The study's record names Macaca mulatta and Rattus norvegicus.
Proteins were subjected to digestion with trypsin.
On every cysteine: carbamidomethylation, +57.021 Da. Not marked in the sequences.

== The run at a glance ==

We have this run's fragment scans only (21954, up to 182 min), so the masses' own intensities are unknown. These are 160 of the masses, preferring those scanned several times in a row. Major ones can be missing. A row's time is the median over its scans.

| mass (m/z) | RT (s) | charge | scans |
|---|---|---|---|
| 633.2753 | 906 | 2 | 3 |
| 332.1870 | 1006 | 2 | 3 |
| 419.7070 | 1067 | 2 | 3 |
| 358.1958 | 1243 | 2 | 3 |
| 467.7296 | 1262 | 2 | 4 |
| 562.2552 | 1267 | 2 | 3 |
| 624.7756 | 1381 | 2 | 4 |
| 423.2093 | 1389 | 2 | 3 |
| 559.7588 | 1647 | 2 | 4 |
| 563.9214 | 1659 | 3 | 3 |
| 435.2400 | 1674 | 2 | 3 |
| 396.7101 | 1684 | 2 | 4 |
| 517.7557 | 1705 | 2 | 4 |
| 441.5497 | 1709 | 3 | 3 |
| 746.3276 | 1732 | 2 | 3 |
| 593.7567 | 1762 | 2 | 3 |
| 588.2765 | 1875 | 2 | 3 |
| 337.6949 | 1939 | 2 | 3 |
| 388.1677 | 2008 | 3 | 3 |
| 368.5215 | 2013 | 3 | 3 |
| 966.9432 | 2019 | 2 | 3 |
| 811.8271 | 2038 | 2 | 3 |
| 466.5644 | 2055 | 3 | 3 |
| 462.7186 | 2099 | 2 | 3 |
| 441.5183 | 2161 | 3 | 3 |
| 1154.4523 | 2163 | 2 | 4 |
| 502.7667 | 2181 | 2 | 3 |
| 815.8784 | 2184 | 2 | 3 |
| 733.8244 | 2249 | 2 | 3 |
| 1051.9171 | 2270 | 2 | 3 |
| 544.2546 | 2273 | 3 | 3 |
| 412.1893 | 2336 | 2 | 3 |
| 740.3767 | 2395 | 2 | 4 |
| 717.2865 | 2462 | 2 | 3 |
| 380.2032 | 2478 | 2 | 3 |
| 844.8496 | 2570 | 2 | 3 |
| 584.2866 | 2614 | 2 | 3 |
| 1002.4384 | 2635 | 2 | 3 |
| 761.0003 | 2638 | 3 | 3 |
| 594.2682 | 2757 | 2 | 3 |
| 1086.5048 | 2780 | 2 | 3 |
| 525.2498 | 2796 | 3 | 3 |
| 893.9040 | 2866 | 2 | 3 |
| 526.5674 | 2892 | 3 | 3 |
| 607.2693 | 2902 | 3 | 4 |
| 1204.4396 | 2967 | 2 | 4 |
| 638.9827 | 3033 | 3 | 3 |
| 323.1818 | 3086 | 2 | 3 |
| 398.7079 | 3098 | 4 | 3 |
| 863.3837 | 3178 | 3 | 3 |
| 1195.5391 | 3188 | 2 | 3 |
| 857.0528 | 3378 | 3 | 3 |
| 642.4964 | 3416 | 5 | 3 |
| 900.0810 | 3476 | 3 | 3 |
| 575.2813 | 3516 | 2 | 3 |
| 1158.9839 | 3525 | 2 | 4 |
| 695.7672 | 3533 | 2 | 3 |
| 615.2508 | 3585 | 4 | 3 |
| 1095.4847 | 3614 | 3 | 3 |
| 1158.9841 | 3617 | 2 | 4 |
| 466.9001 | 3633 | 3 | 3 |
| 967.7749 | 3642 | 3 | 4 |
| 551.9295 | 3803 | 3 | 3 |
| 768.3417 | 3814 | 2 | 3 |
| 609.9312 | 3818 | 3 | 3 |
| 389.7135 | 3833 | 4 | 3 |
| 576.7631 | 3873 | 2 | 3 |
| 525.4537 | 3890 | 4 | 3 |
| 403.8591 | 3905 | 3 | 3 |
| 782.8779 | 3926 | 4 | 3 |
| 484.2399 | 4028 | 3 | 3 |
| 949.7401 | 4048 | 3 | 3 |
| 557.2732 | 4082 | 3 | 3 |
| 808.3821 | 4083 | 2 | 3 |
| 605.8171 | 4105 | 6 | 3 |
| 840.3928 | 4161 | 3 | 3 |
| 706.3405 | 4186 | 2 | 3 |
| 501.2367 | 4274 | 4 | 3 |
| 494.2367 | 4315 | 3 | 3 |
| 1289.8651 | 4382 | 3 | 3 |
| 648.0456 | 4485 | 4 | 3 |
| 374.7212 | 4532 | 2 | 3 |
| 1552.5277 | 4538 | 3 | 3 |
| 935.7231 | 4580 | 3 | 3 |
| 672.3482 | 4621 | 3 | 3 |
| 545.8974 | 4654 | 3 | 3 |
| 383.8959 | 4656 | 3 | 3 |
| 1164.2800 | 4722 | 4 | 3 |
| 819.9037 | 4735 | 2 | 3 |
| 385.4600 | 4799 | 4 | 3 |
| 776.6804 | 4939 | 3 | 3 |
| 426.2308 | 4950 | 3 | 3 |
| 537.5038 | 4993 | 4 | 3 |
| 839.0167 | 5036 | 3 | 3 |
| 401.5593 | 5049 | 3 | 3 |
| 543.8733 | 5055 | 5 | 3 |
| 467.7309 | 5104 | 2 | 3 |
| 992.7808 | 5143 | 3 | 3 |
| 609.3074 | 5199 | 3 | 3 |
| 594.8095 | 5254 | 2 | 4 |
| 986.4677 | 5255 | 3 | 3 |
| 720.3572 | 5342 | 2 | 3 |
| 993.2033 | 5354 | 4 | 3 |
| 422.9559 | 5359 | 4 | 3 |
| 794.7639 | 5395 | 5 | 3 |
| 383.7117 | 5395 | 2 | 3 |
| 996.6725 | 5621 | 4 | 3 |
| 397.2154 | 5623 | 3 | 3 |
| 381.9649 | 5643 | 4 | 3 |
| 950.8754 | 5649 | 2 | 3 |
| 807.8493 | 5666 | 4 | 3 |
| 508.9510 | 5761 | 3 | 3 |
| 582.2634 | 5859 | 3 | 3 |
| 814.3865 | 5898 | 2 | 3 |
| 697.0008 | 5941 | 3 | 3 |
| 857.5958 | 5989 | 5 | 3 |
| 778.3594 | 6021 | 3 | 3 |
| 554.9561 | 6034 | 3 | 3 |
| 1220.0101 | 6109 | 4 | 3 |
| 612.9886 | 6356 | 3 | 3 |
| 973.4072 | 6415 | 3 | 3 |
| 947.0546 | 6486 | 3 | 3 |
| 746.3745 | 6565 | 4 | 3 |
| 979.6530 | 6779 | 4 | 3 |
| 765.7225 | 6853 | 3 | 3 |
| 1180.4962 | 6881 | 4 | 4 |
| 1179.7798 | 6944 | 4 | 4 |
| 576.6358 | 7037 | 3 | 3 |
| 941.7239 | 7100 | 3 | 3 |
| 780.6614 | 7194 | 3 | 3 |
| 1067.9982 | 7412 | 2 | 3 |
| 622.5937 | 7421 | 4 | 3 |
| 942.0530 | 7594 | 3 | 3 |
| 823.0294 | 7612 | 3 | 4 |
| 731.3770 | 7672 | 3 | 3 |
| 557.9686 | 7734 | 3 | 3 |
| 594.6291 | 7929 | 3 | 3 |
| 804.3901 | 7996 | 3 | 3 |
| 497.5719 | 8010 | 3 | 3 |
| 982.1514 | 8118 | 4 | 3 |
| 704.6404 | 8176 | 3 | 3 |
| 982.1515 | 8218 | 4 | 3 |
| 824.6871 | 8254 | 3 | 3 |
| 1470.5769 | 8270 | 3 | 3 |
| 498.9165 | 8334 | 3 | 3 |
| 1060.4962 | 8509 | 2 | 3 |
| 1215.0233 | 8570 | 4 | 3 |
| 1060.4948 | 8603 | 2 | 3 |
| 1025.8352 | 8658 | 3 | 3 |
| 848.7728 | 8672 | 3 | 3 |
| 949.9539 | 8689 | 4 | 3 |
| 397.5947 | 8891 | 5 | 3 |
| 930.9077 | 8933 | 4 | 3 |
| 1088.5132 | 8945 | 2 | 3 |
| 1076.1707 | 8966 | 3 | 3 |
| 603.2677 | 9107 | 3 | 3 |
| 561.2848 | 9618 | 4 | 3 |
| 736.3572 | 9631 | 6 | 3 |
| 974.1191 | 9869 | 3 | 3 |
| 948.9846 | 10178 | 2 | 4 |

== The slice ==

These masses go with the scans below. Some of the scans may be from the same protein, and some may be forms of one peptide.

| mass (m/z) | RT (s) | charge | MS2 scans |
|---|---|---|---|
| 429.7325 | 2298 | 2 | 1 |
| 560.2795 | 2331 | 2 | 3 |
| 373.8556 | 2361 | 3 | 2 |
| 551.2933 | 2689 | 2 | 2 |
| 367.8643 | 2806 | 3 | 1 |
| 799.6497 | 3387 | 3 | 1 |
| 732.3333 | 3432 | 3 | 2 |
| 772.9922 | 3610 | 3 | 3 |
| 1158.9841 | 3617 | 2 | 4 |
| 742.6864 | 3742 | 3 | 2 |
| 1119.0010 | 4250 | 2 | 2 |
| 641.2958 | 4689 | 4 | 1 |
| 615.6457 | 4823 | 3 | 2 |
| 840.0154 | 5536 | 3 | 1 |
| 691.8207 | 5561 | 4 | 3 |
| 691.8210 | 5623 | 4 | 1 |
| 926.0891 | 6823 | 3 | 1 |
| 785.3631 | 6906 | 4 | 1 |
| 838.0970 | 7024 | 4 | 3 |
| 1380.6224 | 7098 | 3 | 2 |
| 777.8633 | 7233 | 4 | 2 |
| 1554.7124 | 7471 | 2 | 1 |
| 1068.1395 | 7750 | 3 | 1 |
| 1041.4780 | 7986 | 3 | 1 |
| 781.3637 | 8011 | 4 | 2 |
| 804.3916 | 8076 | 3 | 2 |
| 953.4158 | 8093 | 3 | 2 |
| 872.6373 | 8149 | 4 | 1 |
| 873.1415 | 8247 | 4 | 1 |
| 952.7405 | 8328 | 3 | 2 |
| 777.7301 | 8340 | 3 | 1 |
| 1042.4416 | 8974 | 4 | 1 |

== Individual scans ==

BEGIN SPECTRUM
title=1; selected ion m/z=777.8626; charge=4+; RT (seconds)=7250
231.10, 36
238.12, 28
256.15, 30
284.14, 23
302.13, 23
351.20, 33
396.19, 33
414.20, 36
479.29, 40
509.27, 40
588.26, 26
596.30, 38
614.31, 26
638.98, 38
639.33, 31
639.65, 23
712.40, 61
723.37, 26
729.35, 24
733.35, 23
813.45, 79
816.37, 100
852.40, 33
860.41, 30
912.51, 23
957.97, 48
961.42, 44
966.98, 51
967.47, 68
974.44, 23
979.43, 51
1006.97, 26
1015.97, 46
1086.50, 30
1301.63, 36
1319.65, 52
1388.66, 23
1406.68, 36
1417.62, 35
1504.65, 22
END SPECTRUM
Fragment assignments: 231.10 b2; 302.13 b3; 351.20 y3; 414.20 internal QGLD; 479.29 y4; 588.26 b6; 723.37 y6; 816.37 b8; 852.40 y7; 961.42 b9-H2O; 966.98 y19-H3PO4²⁺; 967.47 y19-H3PO4²⁺+i; 979.43 b9; 1006.97 y19-H2O²⁺; 1015.97 y19²⁺; 1319.65 y12-H3PO4; 1406.68 y13-H3PO4; 1417.62 y12; 1504.65 y13
Peptide call: TEATQGLDYVPSAGTISPTSS[Phospho]LEEDKGFK
Conf.: weak
Not ruled out: TEATQGLDYVPSAGTISPTS[Phospho]SLEEDKGFK - very weak; TEATQGLDYVPSAGTISPT[Phospho]SSLEEDKGFK - very weak

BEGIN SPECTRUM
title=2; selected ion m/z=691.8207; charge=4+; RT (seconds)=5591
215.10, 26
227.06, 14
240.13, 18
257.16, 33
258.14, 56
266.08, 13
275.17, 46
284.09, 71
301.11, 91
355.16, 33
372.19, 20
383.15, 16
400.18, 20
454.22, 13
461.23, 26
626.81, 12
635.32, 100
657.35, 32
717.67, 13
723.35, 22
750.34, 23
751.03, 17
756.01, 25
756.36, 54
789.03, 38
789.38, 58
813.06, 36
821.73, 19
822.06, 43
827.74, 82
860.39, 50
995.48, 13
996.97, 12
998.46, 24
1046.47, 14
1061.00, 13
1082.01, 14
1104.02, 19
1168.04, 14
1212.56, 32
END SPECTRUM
Fragment assignments: 215.10 internal DV; 257.16 y2-H2O; 258.14 y2-NH3; 275.17 y2; 284.09 b3-NH3; 301.11 b3; 372.19 a4; 383.15 b4-NH3; 400.18 b4; 461.23 y4; 626.81 y11-NH3²⁺; 635.32 y11²⁺; 657.35 y6; 756.01 y18³⁺; 789.03 y19³⁺; 860.39 y21³⁺
Peptide call: GQDVVQEWRETS[Phospho]PTREEPVGEQK
Conf.: moderate
Not ruled out: GQDVVQEWRET[Phospho]SPTREEPVGEQK - very weak

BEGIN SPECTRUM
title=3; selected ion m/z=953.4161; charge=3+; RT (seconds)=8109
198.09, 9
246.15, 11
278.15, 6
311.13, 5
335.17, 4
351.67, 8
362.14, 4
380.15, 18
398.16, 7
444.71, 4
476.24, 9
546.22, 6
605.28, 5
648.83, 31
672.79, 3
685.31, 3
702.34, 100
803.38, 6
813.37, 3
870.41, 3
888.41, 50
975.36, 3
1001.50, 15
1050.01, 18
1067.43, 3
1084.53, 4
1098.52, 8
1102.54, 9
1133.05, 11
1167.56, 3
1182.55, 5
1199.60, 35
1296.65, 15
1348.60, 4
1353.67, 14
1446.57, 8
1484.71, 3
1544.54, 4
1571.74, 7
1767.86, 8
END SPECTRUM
Fragment assignments: 246.15 y2; 311.13 b3-H2O; 351.67 y6²⁺; 398.16 b4-H3PO4; 444.71 y7²⁺; 476.24 y4; 605.28 y5; 648.83 y11²⁺; 685.31 y6-NH3; 702.34 y6; 888.41 y7; 1001.50 y8; 1050.01 y19²⁺; 1084.53 y9-H2O; 1102.54 y9; 1133.05 y21-H3PO4²⁺; 1199.60 y10; 1296.65 y11; 1353.67 y12; 1484.71 y13; 1544.54 b14-H2O; 1571.74 y14; 1767.86 y16
Peptide call: EAQS[Phospho]PS[Phospho]PPHPVSMGPPTLWPETEAR
Conf.: very strong

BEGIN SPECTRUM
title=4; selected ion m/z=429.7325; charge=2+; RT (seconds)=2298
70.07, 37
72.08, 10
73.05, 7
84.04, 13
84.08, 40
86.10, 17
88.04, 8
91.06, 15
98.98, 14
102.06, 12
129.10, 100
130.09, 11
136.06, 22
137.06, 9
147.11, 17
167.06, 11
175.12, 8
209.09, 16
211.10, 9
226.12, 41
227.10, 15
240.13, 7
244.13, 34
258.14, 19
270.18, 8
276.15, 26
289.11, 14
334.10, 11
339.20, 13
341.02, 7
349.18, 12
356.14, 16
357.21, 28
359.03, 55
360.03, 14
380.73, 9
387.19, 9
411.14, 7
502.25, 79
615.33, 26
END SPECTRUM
Fragment assignments: 70.07 immonium P; 84.04 immonium E-H2O; 84.08 immonium K-NH3; 86.10 immonium L/I; 88.04 a1; 102.06 immonium E; 129.10 y1-H2O; 130.09 y1-NH3; 147.11 y1; 226.12 b2-H2O; 227.10 b2-NH3; 244.13 b2; 258.14 y2-H2O; 276.15 y2; 339.20 b3-H2O; 356.14 internal PEE; 357.21 b3; 387.19 y3-H2O; 502.25 y4; 615.33 y5
Peptide call: DKIPEEK
Conf.: strong

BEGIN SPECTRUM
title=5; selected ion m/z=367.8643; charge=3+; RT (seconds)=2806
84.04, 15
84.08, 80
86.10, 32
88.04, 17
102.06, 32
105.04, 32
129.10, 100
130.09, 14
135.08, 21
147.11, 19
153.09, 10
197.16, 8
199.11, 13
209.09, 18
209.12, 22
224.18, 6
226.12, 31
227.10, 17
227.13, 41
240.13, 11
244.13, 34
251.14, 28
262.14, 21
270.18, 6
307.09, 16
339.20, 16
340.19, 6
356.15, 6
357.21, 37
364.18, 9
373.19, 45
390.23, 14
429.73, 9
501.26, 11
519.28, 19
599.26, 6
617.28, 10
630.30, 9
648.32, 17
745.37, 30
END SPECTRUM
Relative to scan 4, this peptide measures about 243.12 Da heavier. The peaks in common include scan 4's b2, b3 and y1. Moved by the same mass: that scan's y2 to 519.28 (y4 here), y4 to 745.37 (y6 here).
Fragment assignments: 84.04 immonium E-H2O; 84.08 immonium K-NH3; 86.10 immonium L/I; 88.04 a1; 102.06 immonium E; 129.10 y1-H2O; 130.09 y1-NH3; 147.11 y1; 226.12 b2-H2O; 227.10 b2-NH3; 244.13 b2; 251.14 y4-H2O²⁺; 262.14 y2; 339.20 b3-H2O; 340.19 b3-NH3; 356.15 internal PEE; 357.21 b3; 364.18 y6-H2O²⁺; 373.19 y6²⁺; 390.23 y3; 429.73 y7²⁺; 501.26 y4-H2O; 519.28 y4; 599.26 internal PEEKD; 630.30 y5-H2O; 648.32 y5; 745.37 y6
Peptide call: DKIPEEKDK
Conf.: very strong

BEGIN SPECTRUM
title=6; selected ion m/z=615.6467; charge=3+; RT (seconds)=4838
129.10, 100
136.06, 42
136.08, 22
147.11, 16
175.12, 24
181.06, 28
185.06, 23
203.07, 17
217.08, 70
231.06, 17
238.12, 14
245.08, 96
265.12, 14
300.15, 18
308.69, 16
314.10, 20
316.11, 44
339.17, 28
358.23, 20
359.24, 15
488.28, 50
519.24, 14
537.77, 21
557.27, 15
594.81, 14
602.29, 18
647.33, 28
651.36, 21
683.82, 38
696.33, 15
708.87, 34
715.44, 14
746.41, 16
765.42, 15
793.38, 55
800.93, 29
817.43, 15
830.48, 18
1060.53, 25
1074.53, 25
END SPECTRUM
Fragment assignments: 129.10 y1-H2O; 147.11 y1; 217.08 a2; 245.08 b2; 300.15 internal ALD; 316.11 b3; 519.24 y4; 594.81 y10²⁺; 647.33 y5; 651.36 y11²⁺; 708.87 y12²⁺; 746.41 y6; 765.42 y13²⁺; 800.93 y14²⁺; 817.43 y7; 1060.53 y9
Peptide call: DEALDIKNEAVKQ[Deamidated]QDK
Conf.: weak
Not ruled out: DEALDIKNEAVKQQ[Deamidated]DK - weak

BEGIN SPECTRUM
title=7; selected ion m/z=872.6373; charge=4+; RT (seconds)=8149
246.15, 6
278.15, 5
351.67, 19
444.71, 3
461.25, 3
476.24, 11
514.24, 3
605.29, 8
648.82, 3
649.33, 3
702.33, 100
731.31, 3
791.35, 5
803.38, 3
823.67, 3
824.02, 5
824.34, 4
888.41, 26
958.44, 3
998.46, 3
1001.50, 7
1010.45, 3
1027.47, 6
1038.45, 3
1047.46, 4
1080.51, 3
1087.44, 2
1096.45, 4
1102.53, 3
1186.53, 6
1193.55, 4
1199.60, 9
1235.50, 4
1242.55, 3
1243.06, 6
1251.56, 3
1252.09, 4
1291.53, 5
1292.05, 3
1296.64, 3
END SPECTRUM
Relative to scan 3, the neutral mass is about 629.29 Da heavier. Recurring here: scan 3's y6²⁺, y7, y7²⁺, y8, y9, y10, y11 and y11²⁺.
Fragment assignments: 246.15 y2; 351.67 y6²⁺; 444.71 y7²⁺; 476.24 y4; 514.24 b9-H3PO4²⁺; 605.29 y5; 648.82 y11²⁺; 649.33 y11²⁺+i; 702.33 y6; 888.41 y7; 958.44 b8; 1001.50 y8; 1027.47 b9-H3PO4; 1038.45 b27³⁺; 1047.46 b19-H3PO4²⁺; 1087.44 b19-H2O²⁺; 1096.45 b19²⁺; 1102.53 y9; 1199.60 y10; 1235.50 b22-NH3²⁺; 1251.56 b23-H3PO4²⁺; 1291.53 b11-H3PO4; 1292.05 b23-NH3²⁺; 1296.64 y11
Peptide call: ERSEKEAQS[Phospho]PS[Phospho]PPHPVSMGPPTLWPETEAR
Conf.: moderate
Not ruled out: ERSEKEAQS[Phospho]PSPPHPVS[Phospho]MGPPTLWPETEAR - very weak

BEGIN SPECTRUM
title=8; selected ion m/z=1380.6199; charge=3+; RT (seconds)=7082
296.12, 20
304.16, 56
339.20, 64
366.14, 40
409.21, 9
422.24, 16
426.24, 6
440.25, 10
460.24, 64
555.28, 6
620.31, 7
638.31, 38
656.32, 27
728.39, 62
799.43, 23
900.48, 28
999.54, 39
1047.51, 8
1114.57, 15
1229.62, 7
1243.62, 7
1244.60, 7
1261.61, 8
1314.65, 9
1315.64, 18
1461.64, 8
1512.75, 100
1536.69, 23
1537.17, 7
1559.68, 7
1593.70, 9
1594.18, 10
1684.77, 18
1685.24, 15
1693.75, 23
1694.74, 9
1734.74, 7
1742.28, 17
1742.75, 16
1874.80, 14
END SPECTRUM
Fragment assignments: no ion series assigned
Peptide call: none found

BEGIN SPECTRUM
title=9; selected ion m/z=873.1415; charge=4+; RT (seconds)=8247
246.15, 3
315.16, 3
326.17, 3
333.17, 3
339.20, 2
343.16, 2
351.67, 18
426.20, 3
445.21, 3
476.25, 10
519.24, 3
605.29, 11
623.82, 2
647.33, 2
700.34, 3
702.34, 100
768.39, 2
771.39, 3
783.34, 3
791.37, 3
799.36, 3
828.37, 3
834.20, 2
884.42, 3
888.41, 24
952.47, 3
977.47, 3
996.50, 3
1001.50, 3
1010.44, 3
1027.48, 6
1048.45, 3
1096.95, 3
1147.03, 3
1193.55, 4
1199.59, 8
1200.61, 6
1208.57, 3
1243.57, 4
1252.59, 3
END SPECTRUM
Fragment assignments: 246.15 y2; 343.16 y6-NH3²⁺; 351.67 y6²⁺; 476.25 y4; 605.29 y5; 700.34 y19³⁺; 702.34 y6; 888.41 y7; 1001.50 y8; 1027.48 b9-H3PO4; 1199.59 y10
Peptide call: ERSEKEAQS[Phospho]PS[Phospho]PPHPVSMGPPTLWPETEAR with an M+2 precursor
Conf.: weak
Not ruled out: ERS[Phospho]EKEAQSPS[Phospho]PPHPVSMGPPTLWPETEAR with an M+2 precursor - very weak; ERSEKEAQS[Phospho]PSPPHPVS[Phospho]MGPPTLWPETEAR with an M+2 precursor - very weak; ERSEKEAQSPS[Phospho]PPHPVS[Phospho]MGPPTLWPETEAR with an M+2 precursor - very weak

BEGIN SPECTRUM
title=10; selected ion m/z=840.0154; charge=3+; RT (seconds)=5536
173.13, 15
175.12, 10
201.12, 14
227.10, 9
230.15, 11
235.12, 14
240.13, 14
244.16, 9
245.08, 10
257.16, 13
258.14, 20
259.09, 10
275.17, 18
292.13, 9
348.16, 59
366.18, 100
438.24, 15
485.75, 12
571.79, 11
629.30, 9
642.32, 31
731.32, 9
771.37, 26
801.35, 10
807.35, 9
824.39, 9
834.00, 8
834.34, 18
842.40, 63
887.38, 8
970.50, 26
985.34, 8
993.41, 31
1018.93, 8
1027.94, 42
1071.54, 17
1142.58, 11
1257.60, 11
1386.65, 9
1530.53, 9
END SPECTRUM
Fragment assignments: 201.12 a2; 230.15 internal TK; 235.12 internal HP; 245.08 internal DE; 257.16 y2-H2O; 258.14 y2-NH3; 259.09 internal EE; 275.17 y2; 292.13 internal YQ; 348.16 b3-H2O; 366.18 b3; 438.24 y3; 485.75 y8²⁺; 571.79 y10²⁺; 629.30 y11²⁺; 642.32 y5; 771.37 y6; 807.35 precursor-H3PO4³⁺; 824.39 y7-H2O; 834.00 precursor-H2O³⁺; 834.34 precursor-NH3³⁺; 842.40 y7; 970.50 y8; 1027.94 y18-H3PO4²⁺; 1071.54 y9; 1142.58 y10; 1257.60 y11; 1386.65 y12; 1530.53 b13-H2O
Peptide call: EVHPS[Phospho]DEEEEDATKAEGFYQK
Conf.: very strong

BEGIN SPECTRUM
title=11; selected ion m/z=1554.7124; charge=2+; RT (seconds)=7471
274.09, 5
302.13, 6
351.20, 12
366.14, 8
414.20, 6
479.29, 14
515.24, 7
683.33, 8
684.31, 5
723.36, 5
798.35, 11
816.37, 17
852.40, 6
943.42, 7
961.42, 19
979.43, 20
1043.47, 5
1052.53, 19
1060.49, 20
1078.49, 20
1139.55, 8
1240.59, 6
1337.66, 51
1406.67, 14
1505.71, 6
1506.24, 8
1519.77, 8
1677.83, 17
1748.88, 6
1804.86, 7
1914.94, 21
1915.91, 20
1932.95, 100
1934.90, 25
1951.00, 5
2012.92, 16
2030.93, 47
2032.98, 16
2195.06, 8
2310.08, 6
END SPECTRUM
Fragment assignments: 302.13 b3; 351.20 y3; 414.20 internal QGLD; 479.29 y4; 683.33 b7-H2O; 684.31 b7-NH3; 723.36 y6; 798.35 b8-H2O; 816.37 b8; 852.40 y7; 961.42 b9-H2O; 979.43 b9; 1052.53 y9; 1060.49 b10-H2O; 1078.49 b10; 1139.55 y10; 1240.59 y11; 1337.66 y12; 1406.67 y13-H3PO4; 1505.71 precursor-H3PO4²⁺; 1519.77 y14-H3PO4; 1677.83 y16-H3PO4; 1748.88 y17-H3PO4; 1932.95 y19-H3PO4; 2012.92 y19-H2O; 2030.93 y19; 2195.06 y21-H3PO4; 2310.08 y22-H3PO4
Peptide call: TEATQGLDYVPSAGTIS[Phospho]PTSSLEEDKGFK
Conf.: very strong

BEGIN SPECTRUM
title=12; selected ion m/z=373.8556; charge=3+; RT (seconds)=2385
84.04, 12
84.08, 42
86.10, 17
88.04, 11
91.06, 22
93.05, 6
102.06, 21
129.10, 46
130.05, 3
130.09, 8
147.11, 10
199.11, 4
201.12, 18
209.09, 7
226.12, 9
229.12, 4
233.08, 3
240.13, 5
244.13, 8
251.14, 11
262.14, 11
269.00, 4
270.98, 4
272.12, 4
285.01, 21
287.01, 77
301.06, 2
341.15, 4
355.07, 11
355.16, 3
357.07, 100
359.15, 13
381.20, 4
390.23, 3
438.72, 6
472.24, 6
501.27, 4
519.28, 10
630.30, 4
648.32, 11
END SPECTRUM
Fragment assignments: 84.04 immonium E-H2O; 84.08 immonium K-NH3; 86.10 immonium L/I; 88.04 a1; 102.06 immonium E; 129.10 y1-H2O; 130.09 y1-NH3; 147.11 y1; 226.12 b2-H2O; 244.13 b2; 251.14 y4-H2O²⁺; 262.14 y2; 341.15 b3-H2O; 359.15 b3; 381.20 y6²⁺; 390.23 y3; 438.72 y7²⁺; 472.24 b4; 501.27 y4-H2O; 519.28 y4; 630.30 y5-H2O; 648.32 y5
Peptide call: DKDLEEKDK
Conf.: very strong

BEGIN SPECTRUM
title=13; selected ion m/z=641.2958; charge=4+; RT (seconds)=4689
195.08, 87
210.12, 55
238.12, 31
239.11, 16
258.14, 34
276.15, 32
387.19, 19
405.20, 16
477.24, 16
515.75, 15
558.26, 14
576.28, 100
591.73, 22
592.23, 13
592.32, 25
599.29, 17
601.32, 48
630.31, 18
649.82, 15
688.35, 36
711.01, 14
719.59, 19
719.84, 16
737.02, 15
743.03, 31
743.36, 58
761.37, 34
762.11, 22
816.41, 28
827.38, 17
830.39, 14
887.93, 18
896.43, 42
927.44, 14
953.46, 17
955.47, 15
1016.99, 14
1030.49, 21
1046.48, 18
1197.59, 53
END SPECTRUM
Fragment assignments: 238.12 b3-H3PO4; 239.11 internal TH; 258.14 y2-H2O; 276.15 y2; 387.19 y3-H2O; 405.20 y3; 477.24 y8²⁺; 576.28 b7-H3PO4; 599.29 y10²⁺; 601.32 y5; 630.31 y17³⁺; 649.82 y11²⁺; 688.35 y6; 743.03 y21³⁺; 743.36 y21³⁺+i; 816.41 y7; 887.93 y16-NH3²⁺; 896.43 y16²⁺; 953.46 y8; 1016.99 y19²⁺; 1030.49 b21-H3PO4²⁺; 1197.59 y10
Peptide call: AS[Phospho]PPPSGPPSATHTPFHQSPVEEK
Conf.: strong

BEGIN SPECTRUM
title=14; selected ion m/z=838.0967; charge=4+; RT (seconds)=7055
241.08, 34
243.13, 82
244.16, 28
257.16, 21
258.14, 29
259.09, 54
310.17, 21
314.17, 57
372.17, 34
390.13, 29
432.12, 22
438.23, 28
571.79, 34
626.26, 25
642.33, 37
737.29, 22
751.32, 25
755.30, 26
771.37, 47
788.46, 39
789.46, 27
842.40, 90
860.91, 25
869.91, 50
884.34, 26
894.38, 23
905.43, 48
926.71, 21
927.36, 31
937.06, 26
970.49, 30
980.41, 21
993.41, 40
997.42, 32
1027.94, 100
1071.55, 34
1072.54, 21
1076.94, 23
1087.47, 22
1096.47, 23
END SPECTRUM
Relative to scan 10, this peptide measures about 831.33 Da heavier. The peaks in common include that scan's y3, y5, y6, y7, y8, y9 and y10²⁺.
Fragment assignments: 257.16 y2-H2O; 258.14 y2-NH3; 314.17 b3; 372.17 internal ELE; 390.13 internal EEM; 438.23 y3; 571.79 y10²⁺; 642.33 y5; 771.37 y6; 842.40 y7; 926.71 y23³⁺; 970.49 y8; 1027.94 y18-H3PO4²⁺; 1071.55 y9; 1076.94 y18²⁺; 1096.47 y19-H3PO4²⁺
Peptide call: AELEEMEEVHPS[Phospho]DEEEEDATKAEGFYQK
Conf.: strong

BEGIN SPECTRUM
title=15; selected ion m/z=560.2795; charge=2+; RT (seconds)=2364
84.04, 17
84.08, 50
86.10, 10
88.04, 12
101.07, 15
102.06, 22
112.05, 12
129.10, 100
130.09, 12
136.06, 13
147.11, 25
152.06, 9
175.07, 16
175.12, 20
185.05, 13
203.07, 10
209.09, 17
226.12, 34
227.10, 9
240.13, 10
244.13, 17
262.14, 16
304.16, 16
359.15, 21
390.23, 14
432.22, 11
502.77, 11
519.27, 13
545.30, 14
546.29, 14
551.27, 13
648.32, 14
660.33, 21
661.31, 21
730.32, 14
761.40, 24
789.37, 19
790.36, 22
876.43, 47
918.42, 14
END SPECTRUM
The same neutral mass as scan 12, at another charge and at about the same time. The peaks in common include that scan's b2, b3, y1, y2, y3, y4 and y5.
Fragment assignments: 84.04 immonium E-H2O; 84.08 immonium K-NH3; 86.10 immonium L/I; 88.04 a1; 102.06 immonium E; 129.10 y1-H2O; 130.09 y1-NH3; 147.11 y1; 226.12 b2-H2O; 227.10 b2-NH3; 244.13 b2; 262.14 y2; 359.15 b3; 390.23 y3; 502.77 y8²⁺; 519.27 y4; 551.27 precursor-H2O²⁺; 648.32 y5; 730.32 b6; 761.40 y6; 876.43 y7
Peptide call: DKDLEEKDK
Conf.: very strong

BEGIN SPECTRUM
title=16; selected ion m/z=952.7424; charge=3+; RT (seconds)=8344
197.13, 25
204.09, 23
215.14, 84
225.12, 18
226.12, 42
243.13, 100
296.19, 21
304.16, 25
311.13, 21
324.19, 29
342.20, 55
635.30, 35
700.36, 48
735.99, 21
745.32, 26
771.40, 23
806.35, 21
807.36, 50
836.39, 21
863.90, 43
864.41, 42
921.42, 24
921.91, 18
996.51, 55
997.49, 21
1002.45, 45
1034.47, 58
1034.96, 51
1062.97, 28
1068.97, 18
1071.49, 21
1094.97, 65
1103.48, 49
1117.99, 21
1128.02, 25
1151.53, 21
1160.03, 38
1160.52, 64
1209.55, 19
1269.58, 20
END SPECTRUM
Fragment assignments: 215.14 a2; 225.12 b2-H2O; 243.13 b2; 304.16 y2; 324.19 b3-H2O; 342.20 b3; 635.30 y9²⁺; 807.36 y12²⁺; 863.90 y13²⁺; 921.42 y14²⁺; 1034.47 y16²⁺; 1068.97 y17-H3PO4²⁺; 1269.58 y9
Peptide call: ELVLS[Phospho]S[Phospho]PEDLTQDFEEM[Oxidation]KREER
Conf.: strong

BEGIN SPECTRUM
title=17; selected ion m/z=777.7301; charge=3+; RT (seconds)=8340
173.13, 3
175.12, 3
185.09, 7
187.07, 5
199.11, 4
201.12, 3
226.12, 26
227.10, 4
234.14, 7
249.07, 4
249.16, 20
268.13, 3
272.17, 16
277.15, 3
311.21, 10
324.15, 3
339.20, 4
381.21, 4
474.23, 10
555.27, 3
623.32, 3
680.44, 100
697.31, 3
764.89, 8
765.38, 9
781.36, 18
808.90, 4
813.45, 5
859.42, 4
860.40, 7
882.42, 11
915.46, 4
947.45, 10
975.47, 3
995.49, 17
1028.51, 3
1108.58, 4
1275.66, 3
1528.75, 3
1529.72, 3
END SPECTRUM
Fragment assignments: 226.12 internal PGA; 234.14 y2; 249.16 a2; 277.15 b2; 339.20 internal LPGA; 381.21 y3; 555.27 y5; 623.32 y11²⁺; 764.89 y14²⁺; 765.38 y14²⁺+i; 781.36 y7; 882.42 y8; 915.46 y17²⁺; 995.49 y9; 1108.58 y10; 1528.75 y14
Peptide call: YLPGAITSPGEHILTPESSFSK
Conf.: strong

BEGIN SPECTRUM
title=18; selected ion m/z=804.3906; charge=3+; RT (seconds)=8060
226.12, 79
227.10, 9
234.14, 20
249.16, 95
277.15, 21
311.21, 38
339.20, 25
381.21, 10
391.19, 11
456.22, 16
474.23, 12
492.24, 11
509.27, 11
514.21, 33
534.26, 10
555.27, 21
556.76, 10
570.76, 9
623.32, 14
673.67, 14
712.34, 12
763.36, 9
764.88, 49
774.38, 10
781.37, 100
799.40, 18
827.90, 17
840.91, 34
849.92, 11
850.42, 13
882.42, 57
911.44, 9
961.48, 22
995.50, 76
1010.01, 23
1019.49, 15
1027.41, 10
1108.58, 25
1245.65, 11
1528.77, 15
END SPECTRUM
Relative to scan 17, this peptide measures about 79.98 Da heavier. The peaks in common include scan 17's y5, y7, y8, y9, y10, y11²⁺, y14 and y14²⁺.
Fragment assignments: 226.12 internal PGA; 227.10 internal PE; 234.14 y2; 249.16 a2; 277.15 b2; 339.20 internal LPGA; 381.21 y3; 391.19 y7²⁺; 534.26 internal PGEHI; 555.27 y5; 623.32 y11²⁺; 712.34 y20³⁺; 763.36 y7-H2O; 764.88 y14²⁺; 781.37 y7; 799.40 y15-H3PO4²⁺; 849.92 y16-H3PO4²⁺; 850.42 y16-H3PO4²⁺+i; 882.42 y8; 995.50 y9; 1108.58 y10; 1245.65 y11; 1528.77 y14
Peptide call: YLPGAITS[Phospho]PGEHILTPESSFSK
Conf.: very strong

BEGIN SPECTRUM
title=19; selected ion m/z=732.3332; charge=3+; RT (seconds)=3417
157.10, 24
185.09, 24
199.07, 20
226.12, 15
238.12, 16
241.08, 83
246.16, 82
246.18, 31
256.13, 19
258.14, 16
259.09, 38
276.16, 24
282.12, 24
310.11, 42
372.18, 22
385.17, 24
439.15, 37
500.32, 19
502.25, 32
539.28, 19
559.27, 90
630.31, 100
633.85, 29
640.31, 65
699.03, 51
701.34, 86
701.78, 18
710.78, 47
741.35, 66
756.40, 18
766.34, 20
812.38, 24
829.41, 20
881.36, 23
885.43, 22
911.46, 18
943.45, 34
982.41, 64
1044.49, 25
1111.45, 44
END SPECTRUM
Fragment assignments: 226.12 internal AGP; 241.08 b2-H2O; 258.14 y2-H2O; 259.09 b2; 276.16 y2; 372.18 b3; 502.25 y4; 559.27 y5; 630.31 y6; 701.34 y7; 812.38 y8-NH3; 829.41 y8; 885.43 b8-H3PO4; 943.45 y9; 1044.49 y10
Peptide call: [Acetyl]-SELNTKTS[Phospho]PATNQAAGPEEK
Conf.: moderate
Not ruled out: [Acetyl]-SELNTKT[Phospho]SPATNQAAGPEEK - very weak; [Acetyl]-SELNT[Phospho]KTSPATNQAAGPEEK - very weak

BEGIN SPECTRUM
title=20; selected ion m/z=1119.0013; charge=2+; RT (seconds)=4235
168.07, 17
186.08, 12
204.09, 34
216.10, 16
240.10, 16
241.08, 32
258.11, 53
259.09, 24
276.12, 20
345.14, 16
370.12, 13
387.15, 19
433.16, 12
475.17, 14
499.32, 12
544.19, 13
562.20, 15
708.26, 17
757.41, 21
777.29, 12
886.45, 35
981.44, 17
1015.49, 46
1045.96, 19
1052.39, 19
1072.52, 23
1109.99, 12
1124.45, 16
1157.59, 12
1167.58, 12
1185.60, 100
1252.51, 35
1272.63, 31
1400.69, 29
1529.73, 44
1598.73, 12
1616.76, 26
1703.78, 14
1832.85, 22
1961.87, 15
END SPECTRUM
Fragment assignments: 216.10 internal SQ; 258.11 y2-H2O; 259.09 y2-NH3; 276.12 y2; 345.14 internal SQE; 387.15 y3-H2O; 433.16 internal ESSE; 475.17 internal SEEE; 499.32 b4; 708.26 y6; 757.41 b6; 886.45 b7; 981.44 b17²⁺; 1015.49 b8; 1045.96 b18²⁺; 1052.39 y9; 1072.52 b9; 1109.99 precursor-H2O²⁺; 1167.58 b10-H2O; 1185.60 b10; 1272.63 b11; 1400.69 b12; 1529.73 b13; 1598.73 b14-H2O; 1616.76 b14; 1703.78 b15; 1832.85 b16; 1961.87 b17
Peptide call: KLEKEEEEGISQESSEEEQ
Conf.: very strong

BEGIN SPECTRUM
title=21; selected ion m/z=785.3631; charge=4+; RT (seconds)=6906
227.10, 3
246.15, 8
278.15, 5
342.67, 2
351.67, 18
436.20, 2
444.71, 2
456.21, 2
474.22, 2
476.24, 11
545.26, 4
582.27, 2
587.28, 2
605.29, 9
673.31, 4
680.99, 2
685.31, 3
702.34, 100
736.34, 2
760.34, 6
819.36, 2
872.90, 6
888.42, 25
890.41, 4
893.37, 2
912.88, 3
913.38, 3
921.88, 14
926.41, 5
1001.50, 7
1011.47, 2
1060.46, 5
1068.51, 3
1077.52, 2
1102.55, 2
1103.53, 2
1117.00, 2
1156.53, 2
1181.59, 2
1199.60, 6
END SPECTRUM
Relative to scan 3, this peptide measures about 280.20 Da heavier. Recurring here: that scan's y5, y6, y6²⁺, y7, y7²⁺, y8, y9 and y10.
Fragment assignments: 227.10 internal PE; 246.15 y2; 342.67 y6-H2O²⁺; 351.67 y6²⁺; 436.20 y7-NH3²⁺; 444.71 y7²⁺; 456.21 b4-H2O; 474.22 b4; 476.24 y4; 545.26 b5; 587.28 y5-H2O; 605.29 y5; 673.31 b6; 685.31 y6-NH3; 702.34 y6; 760.34 b7; 872.90 b17-H3PO4²⁺; 888.42 y7; 893.37 b16²⁺; 912.88 b17-H2O²⁺; 913.38 b17-NH3²⁺; 921.88 b17²⁺; 926.41 b9-H3PO4; 1001.50 y8; 1060.46 b20-H2O²⁺; 1102.55 y9; 1117.00 b21-H2O²⁺; 1181.59 y10-H2O; 1199.60 y10
Peptide call: SEKEAQSPS[Phospho]PPHPVSM[Oxidation]GPPTLWPETEAR
Conf.: strong
Not ruled out: SEKEAQSPSPPHPVS[Phospho]M[Oxidation]GPPTLWPETEAR - very weak

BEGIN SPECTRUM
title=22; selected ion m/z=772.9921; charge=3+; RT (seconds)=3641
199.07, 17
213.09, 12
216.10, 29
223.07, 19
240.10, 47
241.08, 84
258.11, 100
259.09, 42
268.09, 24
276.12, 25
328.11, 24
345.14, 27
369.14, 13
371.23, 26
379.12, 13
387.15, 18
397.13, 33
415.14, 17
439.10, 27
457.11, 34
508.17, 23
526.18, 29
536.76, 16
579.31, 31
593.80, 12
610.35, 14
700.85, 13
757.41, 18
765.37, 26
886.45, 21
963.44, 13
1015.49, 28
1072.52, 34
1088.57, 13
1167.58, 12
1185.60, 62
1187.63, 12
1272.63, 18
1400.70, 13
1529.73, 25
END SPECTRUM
Against scan 20, this peptide measures about 79.97 Da heavier. Recurring here: that scan's b7, b8, b9, b10, b11, b12, b13 and y2.
Fragment assignments: 216.10 internal SQ; 258.11 y2-H2O; 259.09 y2-NH3; 276.12 y2; 345.14 internal SQE; 371.23 b3; 387.15 y3-H2O; 536.76 b9²⁺; 610.35 b5-H2O; 700.85 b12²⁺; 757.41 b6; 765.37 b13²⁺; 886.45 b7; 1015.49 b8; 1072.52 b9; 1167.58 b10-H2O; 1185.60 b10; 1272.63 b11; 1400.70 b12; 1529.73 b13
Peptide call: KLEKEEEEGISQES[Phospho]SEEEQ
Conf.: weak
Not ruled out: KLEKEEEEGISQESS[Phospho]EEEQ - weak

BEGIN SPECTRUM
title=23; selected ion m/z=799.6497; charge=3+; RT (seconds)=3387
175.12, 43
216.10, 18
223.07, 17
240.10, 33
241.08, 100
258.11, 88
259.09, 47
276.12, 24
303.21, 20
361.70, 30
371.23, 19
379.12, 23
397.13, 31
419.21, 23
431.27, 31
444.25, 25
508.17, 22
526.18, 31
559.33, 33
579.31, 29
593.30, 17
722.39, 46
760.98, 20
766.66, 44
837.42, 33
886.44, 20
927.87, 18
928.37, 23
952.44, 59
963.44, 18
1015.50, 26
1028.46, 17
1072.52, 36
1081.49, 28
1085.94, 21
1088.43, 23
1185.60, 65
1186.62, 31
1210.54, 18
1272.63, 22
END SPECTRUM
Compared with scan 20, the neutral mass is about 159.94 Da heavier. Recurring here: scan 20's b7, b8, b9, b10, b11 and y2.
Fragment assignments: 258.11 y2-H2O; 259.09 y2-NH3; 276.12 y2; 371.23 b3; 593.30 b10²⁺; 886.44 b7; 1015.50 b8; 1072.52 b9; 1085.94 y18-H3PO4²⁺; 1185.60 b10; 1272.63 b11
Peptide call: KLEKEEEEGISQES[Phospho]S[Phospho]EEEQ
Conf.: strong
Another precursor seems to contribute: KSLDS[Phospho]DESEDEEDDYQQKR, charge 3, m/z 799.32; its peaks: 175.12 y1; 303.21 y2; 431.27 y3; 444.25 b4; 559.33 y4; 722.39 y5; 837.42 y6; 952.44 y7; 1081.49 y8; 1210.54 y9

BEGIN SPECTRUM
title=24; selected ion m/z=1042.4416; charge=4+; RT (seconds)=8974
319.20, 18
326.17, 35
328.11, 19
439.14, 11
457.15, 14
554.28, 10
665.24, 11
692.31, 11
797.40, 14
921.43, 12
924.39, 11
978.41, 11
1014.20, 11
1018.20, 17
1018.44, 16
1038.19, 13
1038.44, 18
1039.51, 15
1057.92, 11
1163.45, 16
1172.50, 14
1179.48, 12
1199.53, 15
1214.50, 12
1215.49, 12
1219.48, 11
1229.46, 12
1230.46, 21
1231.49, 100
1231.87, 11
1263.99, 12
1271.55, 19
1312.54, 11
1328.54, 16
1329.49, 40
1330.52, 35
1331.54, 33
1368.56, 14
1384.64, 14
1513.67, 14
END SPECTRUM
Fragment assignments: 319.20 y3; 326.17 internal PEV; 328.11 b3-H2O; 457.15 b4-H2O; 665.24 y11²⁺; 692.31 y6; 921.43 b16²⁺; 1038.19 precursor-NH3⁴⁺; 1038.44 precursor-NH3⁴⁺+i; 1057.92 y18-H3PO4²⁺; 1163.45 y19²⁺; 1172.50 b10; 1214.50 y21-H3PO4²⁺; 1219.48 y20-NH3²⁺; 1231.49 y11-H3PO4; 1271.55 b11; 1329.49 y11; 1368.56 y12-H3PO4; 1384.64 b12; 1513.67 b13
Peptide call: EESEPEVKEDVIEKAELEEMEEVHPS[Phospho]DEEEEDATK
Conf.: strong

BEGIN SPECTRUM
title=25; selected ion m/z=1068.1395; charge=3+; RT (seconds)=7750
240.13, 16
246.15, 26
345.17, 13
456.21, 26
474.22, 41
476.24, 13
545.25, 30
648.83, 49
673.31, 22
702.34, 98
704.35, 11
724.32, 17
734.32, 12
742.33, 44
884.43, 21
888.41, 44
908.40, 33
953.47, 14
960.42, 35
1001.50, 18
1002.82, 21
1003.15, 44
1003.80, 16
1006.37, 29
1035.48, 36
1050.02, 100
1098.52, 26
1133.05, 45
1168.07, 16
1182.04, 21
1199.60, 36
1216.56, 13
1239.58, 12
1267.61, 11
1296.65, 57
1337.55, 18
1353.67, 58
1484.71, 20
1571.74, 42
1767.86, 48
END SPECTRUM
Relative to scan 21, the neutral mass is about 63.97 Da heavier. Shared peaks include that scan's b5, b6, y2, y4, y6, y7, y8 and y10.
Fragment assignments: 246.15 y2; 345.17 b3; 456.21 b4-H2O; 474.22 b4; 476.24 y4; 545.25 b5; 648.83 y11²⁺; 673.31 b6; 702.34 y6; 742.33 b7-H3PO4; 884.43 y16²⁺; 888.41 y7; 1001.50 y8; 1006.37 b9-H3PO4; 1035.48 precursor-H3PO4³⁺; 1050.02 y19²⁺; 1133.05 y21-H3PO4²⁺; 1182.04 y21²⁺; 1199.60 y10; 1216.56 y22-H3PO4²⁺; 1296.65 y11; 1337.55 b12-H3PO4; 1353.67 y12; 1484.71 y13; 1571.74 y14; 1767.86 y16
Peptide call: SEKEAQS[Phospho]PS[Phospho]PPHPVSMGPPTLWPETEAR
Conf.: very strong

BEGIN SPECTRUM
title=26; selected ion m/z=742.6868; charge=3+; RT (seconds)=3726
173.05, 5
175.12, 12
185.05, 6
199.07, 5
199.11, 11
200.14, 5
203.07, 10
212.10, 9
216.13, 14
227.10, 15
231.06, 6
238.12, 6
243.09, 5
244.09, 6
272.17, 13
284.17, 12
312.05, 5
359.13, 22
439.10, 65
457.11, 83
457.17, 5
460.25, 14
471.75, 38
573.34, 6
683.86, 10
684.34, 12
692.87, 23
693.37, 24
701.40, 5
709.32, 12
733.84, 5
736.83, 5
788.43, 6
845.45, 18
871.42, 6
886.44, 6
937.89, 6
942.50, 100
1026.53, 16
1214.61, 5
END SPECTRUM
Fragment assignments: 175.12 y1; 199.11 b2-NH3; 216.13 b2; 272.17 y2; 460.25 y4; 471.75 y9²⁺; 573.34 y5; 701.40 y6; 788.43 y7; 845.45 y8; 942.50 y9; 1214.61 y12
Peptide call: SKS[Phospho]PASTSSVNGTPGSQLSTPR
Conf.: weak
Not ruled out: SKSPAS[Phospho]TSSVNGTPGSQLSTPR - very weak; SKSPASTS[Phospho]SVNGTPGSQLSTPR - very weak; SKSPASTSS[Phospho]VNGTPGSQLSTPR - very weak

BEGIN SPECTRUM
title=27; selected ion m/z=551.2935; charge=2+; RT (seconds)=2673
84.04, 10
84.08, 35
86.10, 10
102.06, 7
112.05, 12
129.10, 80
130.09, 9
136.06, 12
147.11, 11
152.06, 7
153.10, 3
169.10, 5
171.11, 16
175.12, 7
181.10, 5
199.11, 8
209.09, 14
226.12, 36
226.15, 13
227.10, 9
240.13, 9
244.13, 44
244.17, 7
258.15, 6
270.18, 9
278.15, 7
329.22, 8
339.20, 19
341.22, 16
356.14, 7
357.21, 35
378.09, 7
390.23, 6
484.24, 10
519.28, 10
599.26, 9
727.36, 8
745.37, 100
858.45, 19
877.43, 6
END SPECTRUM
Same neutral mass as scan 5, at another charge, but 2 min earlier. Recurring here: scan 5's b2, b3, y1, y3, y4 and y6.
Fragment assignments: 84.04 immonium E-H2O; 84.08 immonium K-NH3; 86.10 immonium L/I; 102.06 immonium E; 129.10 y1-H2O; 130.09 y1-NH3; 147.11 y1; 226.12 b2-H2O; 227.10 b2-NH3; 240.13 internal EK-H2O; 244.13 b2; 258.15 internal EK; 329.22 a3; 339.20 b3-H2O; 356.14 internal PEE; 357.21 b3; 390.23 y3; 484.24 internal PEEK; 519.28 y4; 599.26 internal PEEKD; 727.36 y6-H2O; 745.37 y6; 858.45 y7
Peptide call: DKIPEEKDK
Conf.: very strong

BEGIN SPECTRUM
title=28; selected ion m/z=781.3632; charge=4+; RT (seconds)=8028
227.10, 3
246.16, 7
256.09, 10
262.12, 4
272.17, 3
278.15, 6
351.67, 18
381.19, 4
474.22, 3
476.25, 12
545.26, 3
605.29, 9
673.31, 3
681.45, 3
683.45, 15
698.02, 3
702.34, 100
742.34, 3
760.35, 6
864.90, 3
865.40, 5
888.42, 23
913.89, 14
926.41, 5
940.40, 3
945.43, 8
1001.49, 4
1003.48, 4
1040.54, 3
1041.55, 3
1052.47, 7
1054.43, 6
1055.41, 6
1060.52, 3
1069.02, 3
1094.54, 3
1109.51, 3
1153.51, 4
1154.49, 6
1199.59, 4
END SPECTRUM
Compared with scan 25, this peptide measures about 79.97 Da lighter. The peaks in common include that scan's b4, b5, b6, y2, y4, y6 and y7.
Fragment assignments: 227.10 internal PE; 246.16 y2; 351.67 y6²⁺; 474.22 b4; 476.25 y4; 545.26 b5; 605.29 y5; 673.31 b6; 702.34 y6; 760.35 b7; 864.90 b17-H3PO4²⁺; 865.40 b17-H3PO4²⁺+i; 888.42 y7; 913.89 b17²⁺; 926.41 b9-H3PO4; 1052.47 b20-H2O²⁺; 1069.02 b21-H3PO4²⁺
Peptide call: SEKEAQSPS[Phospho]PPHPVSMGPPTLWPETEAR
Conf.: moderate
Not ruled out: SEKEAQSPSPPHPVS[Phospho]MGPPTLWPETEAR - very weak

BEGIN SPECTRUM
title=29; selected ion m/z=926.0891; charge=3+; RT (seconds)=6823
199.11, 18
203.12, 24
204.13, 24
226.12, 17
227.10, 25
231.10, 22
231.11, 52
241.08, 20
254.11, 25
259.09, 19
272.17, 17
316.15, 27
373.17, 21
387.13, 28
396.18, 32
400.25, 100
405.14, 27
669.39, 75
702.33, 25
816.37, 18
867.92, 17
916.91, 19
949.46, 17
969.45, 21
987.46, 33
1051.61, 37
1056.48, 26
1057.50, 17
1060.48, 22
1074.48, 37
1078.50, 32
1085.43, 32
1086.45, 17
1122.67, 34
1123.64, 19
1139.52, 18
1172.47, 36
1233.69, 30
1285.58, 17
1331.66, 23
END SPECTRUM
Fragment assignments: 231.10 b2; 373.17 y3-H2O; 702.33 y6-H3PO4; 816.37 b8; 987.46 y9-H3PO4; 1060.48 b10-H2O; 1074.48 y10-H3PO4; 1078.50 b10; 1085.43 y9; 1172.47 y10; 1285.58 y11
Peptide call: TEATQGLDYVPSAGTISPTSS[Phospho]LEEDK
Conf.: moderate
Not ruled out: TEATQGLDYVPSAGTISPTS[Phospho]SLEEDK - very weak

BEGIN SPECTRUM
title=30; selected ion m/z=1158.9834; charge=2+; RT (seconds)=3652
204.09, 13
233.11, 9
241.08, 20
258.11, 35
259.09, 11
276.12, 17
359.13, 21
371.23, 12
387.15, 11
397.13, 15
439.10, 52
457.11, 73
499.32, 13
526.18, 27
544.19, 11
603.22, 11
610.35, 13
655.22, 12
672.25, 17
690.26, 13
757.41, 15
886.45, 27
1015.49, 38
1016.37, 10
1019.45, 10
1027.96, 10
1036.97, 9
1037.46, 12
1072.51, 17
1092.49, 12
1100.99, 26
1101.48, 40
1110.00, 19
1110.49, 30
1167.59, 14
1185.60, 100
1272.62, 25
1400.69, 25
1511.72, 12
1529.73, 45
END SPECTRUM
Compared with scan 23, the neutral mass is about 79.98 Da lighter. Recurring here: scan 23's b3, b7, b8, b9, b10, b11 and y2.
Fragment assignments: 258.11 y2-H2O; 259.09 y2-NH3; 276.12 y2; 371.23 b3; 387.15 y3-H2O; 499.32 b4; 603.22 y5-H3PO4; 610.35 b5-H2O; 690.26 y6-H3PO4; 757.41 b6; 886.45 b7; 1015.49 b8; 1072.51 b9; 1110.00 precursor-H3PO4²⁺; 1110.49 precursor-H3PO4²⁺+i; 1167.59 b10-H2O; 1185.60 b10; 1272.62 b11; 1400.69 b12; 1511.72 b13-H2O; 1529.73 b13
Peptide call: KLEKEEEEGISQESS[Phospho]EEEQ
Conf.: strong
Not ruled out: KLEKEEEEGISQES[Phospho]SEEEQ - very weak

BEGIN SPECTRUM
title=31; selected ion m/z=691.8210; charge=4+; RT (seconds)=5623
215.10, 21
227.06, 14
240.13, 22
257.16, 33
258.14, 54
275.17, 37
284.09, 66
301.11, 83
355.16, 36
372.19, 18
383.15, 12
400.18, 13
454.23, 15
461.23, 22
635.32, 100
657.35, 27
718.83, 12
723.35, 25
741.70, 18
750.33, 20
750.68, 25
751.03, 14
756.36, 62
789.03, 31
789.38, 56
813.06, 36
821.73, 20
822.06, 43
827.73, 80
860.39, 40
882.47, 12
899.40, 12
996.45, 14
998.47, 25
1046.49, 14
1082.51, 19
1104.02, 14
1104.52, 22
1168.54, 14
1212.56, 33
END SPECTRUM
Fragment assignments: 215.10 internal DV; 257.16 y2-H2O; 258.14 y2-NH3; 275.17 y2; 284.09 b3-NH3; 301.11 b3; 372.19 a4; 383.15 b4-NH3; 400.18 b4; 461.23 y4; 635.32 y11²⁺; 657.35 y6; 718.83 y12²⁺; 789.03 y19³⁺; 822.06 y20³⁺; 860.39 y21³⁺; 996.45 y16-NH3²⁺
Peptide call: GQDVVQEWRETS[Phospho]PTREEPVGEQK
Conf.: strong
Not ruled out: GQDVVQEWRET[Phospho]SPTREEPVGEQK - very weak

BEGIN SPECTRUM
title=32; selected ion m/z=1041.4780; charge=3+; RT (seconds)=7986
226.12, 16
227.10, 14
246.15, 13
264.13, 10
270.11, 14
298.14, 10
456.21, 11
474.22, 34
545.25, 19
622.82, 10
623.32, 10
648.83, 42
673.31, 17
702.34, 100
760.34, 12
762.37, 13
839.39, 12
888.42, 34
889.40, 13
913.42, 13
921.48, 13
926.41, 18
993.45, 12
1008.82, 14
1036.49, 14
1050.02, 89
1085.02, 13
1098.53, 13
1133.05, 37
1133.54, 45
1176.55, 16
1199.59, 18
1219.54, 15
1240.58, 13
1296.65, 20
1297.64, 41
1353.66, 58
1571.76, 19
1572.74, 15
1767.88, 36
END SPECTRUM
Compared with scan 25, this peptide measures about 79.98 Da lighter. Shared peaks include that scan's y7, y10, y11, y11²⁺, y12, y14, y16 and y19²⁺.
Fragment assignments: 227.10 internal PE; 246.15 y2; 264.13 b5-H2O²⁺; 456.21 b4-H2O; 474.22 b4; 545.25 b5; 648.83 y11²⁺; 673.31 b6; 702.34 y6; 760.34 b7; 839.39 b8-H2O; 888.42 y7; 913.42 b18-H3PO4²⁺; 926.41 b9-H3PO4; 1008.82 precursor-H3PO4³⁺; 1050.02 y19²⁺; 1133.05 y21-H3PO4²⁺; 1133.54 y20²⁺; 1176.55 y22-H3PO4²⁺; 1199.59 y10; 1240.58 y23-H3PO4²⁺; 1296.65 y11; 1353.66 y12; 1571.76 y14; 1767.88 y16
Peptide call: SEKEAQSPS[Phospho]PPHPVSMGPPTLWPETEAR
Conf.: very strong

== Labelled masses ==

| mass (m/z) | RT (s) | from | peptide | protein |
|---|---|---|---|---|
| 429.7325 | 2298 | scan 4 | DKIPEEK | a variant or close relative of Microtubule associated protein 1A (G7MX09) |
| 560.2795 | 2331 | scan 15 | DKDLEEKDK | Microtubule associated protein 1A (G7MX09) |
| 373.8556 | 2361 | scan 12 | DKDLEEKDK | Microtubule associated protein 1A (G7MX09) |
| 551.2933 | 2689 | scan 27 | DKIPEEKDK | a variant or close relative of Microtubule associated protein 1A (G7MX09) |
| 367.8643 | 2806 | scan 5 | DKIPEEKDK | a variant or close relative of Microtubule associated protein 1A (G7MX09) |
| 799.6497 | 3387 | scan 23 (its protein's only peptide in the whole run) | KLEKEEEEGISQES[Phospho]S[Phospho]EEEQ | HMGA1 (rests on one peptide) |
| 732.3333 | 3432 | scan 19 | [Acetyl]-SELNTKTS[Phospho]PATNQAAGPEEK (site uncertain) | PCP4L1 |
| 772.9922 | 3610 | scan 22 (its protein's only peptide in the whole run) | KLEKEEEEGISQES[Phospho]SEEEQ (site uncertain) | HMGA1 (rests on one peptide) |
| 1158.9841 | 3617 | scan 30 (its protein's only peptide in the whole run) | KLEKEEEEGISQESS[Phospho]EEEQ (site uncertain) | HMGA1 (rests on one peptide) |
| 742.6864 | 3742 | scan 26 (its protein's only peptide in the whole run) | SKS[Phospho]PASTSSVNGTPGSQLSTPR (site uncertain) | Serine/threonine-protein kinase DCLK1 (A0A8J8YF46) (rests on one peptide) |
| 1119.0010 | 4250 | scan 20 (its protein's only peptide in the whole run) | KLEKEEEEGISQESSEEEQ | HMGA1 (rests on one peptide) |
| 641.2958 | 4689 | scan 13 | AS[Phospho]PPPSGPPSATHTPFHQSPVEEK | Microtubule associated protein 1A (G7MX09) |
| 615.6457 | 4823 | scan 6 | DEALDIKNEAVKQ[Deamidated]QDK (site uncertain) | Microtubule associated protein 1A (G7MX09) |
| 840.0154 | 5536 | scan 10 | EVHPS[Phospho]DEEEEDATKAEGFYQK | Microtubule associated protein 1A (G7MX09) |
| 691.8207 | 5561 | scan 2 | GQDVVQEWRETS[Phospho]PTREEPVGEQK (site uncertain) | Microtubule associated protein 1A (G7MX09) |
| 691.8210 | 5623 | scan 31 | GQDVVQEWRETS[Phospho]PTREEPVGEQK (site uncertain) | Microtubule associated protein 1A (G7MX09) |
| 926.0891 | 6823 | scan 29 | TEATQGLDYVPSAGTISPTSS[Phospho]LEEDK (site uncertain) | Microtubule associated protein 1A (G7MX09) |
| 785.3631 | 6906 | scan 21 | SEKEAQSPS[Phospho]PPHPVSM[Oxidation]GPPTLWPETEAR (site uncertain) | a variant or close relative of Microtubule associated protein 1A (G7MX09) |
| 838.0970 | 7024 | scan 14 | AELEEMEEVHPS[Phospho]DEEEEDATKAEGFYQK | Microtubule associated protein 1A (G7MX09) |
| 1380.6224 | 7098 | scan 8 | unlabelled | - |
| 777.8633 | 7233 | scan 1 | TEATQGLDYVPSAGTISPTSS[Phospho]LEEDKGFK (site uncertain) | Microtubule associated protein 1A (G7MX09) |
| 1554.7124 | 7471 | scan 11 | TEATQGLDYVPSAGTIS[Phospho]PTSSLEEDKGFK | Microtubule associated protein 1A (G7MX09) |
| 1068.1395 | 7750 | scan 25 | SEKEAQS[Phospho]PS[Phospho]PPHPVSMGPPTLWPETEAR | a variant or close relative of Microtubule associated protein 1A (G7MX09) |
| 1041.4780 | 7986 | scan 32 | SEKEAQSPS[Phospho]PPHPVSMGPPTLWPETEAR | a variant or close relative of Microtubule associated protein 1A (G7MX09) |
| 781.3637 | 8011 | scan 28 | SEKEAQSPS[Phospho]PPHPVSMGPPTLWPETEAR (site uncertain) | a variant or close relative of Microtubule associated protein 1A (G7MX09) |
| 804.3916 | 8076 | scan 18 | YLPGAITS[Phospho]PGEHILTPESSFSK | Microtubule associated protein 1A (G7MX09) |
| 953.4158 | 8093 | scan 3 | EAQS[Phospho]PS[Phospho]PPHPVSMGPPTLWPETEAR | a variant or close relative of Microtubule associated protein 1A (G7MX09) |
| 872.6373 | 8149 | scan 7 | ERSEKEAQS[Phospho]PS[Phospho]PPHPVSMGPPTLWPETEAR (site uncertain) | a variant or close relative of Microtubule associated protein 1A (G7MX09) |
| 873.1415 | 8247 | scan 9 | ERSEKEAQS[Phospho]PS[Phospho]PPHPVSMGPPTLWPETEAR with an M+2 precursor (site uncertain) | a variant or close relative of Microtubule associated protein 1A (G7MX09) |
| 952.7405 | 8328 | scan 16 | ELVLS[Phospho]S[Phospho]PEDLTQDFEEM[Oxidation]KREER | Microtubule associated protein 1A (G7MX09) |
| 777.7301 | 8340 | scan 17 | YLPGAITSPGEHILTPESSFSK | Microtubule associated protein 1A (G7MX09) |
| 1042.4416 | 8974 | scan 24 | EESEPEVKEDVIEKAELEEMEEVHPS[Phospho]DEEEEDATK | Microtubule associated protein 1A (G7MX09) |

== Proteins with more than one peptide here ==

- Scans 1, 2, 3, 4, 5, 6, 7, 9, 10, 11, 12, 13, 14, 15, 16, 17, 18, 21, 24, 25, 27, 28, 29, 31 and 32: 16 peptides of Microtubule associated protein 1A (EGK_17426, G7MX09) or of its close relatives.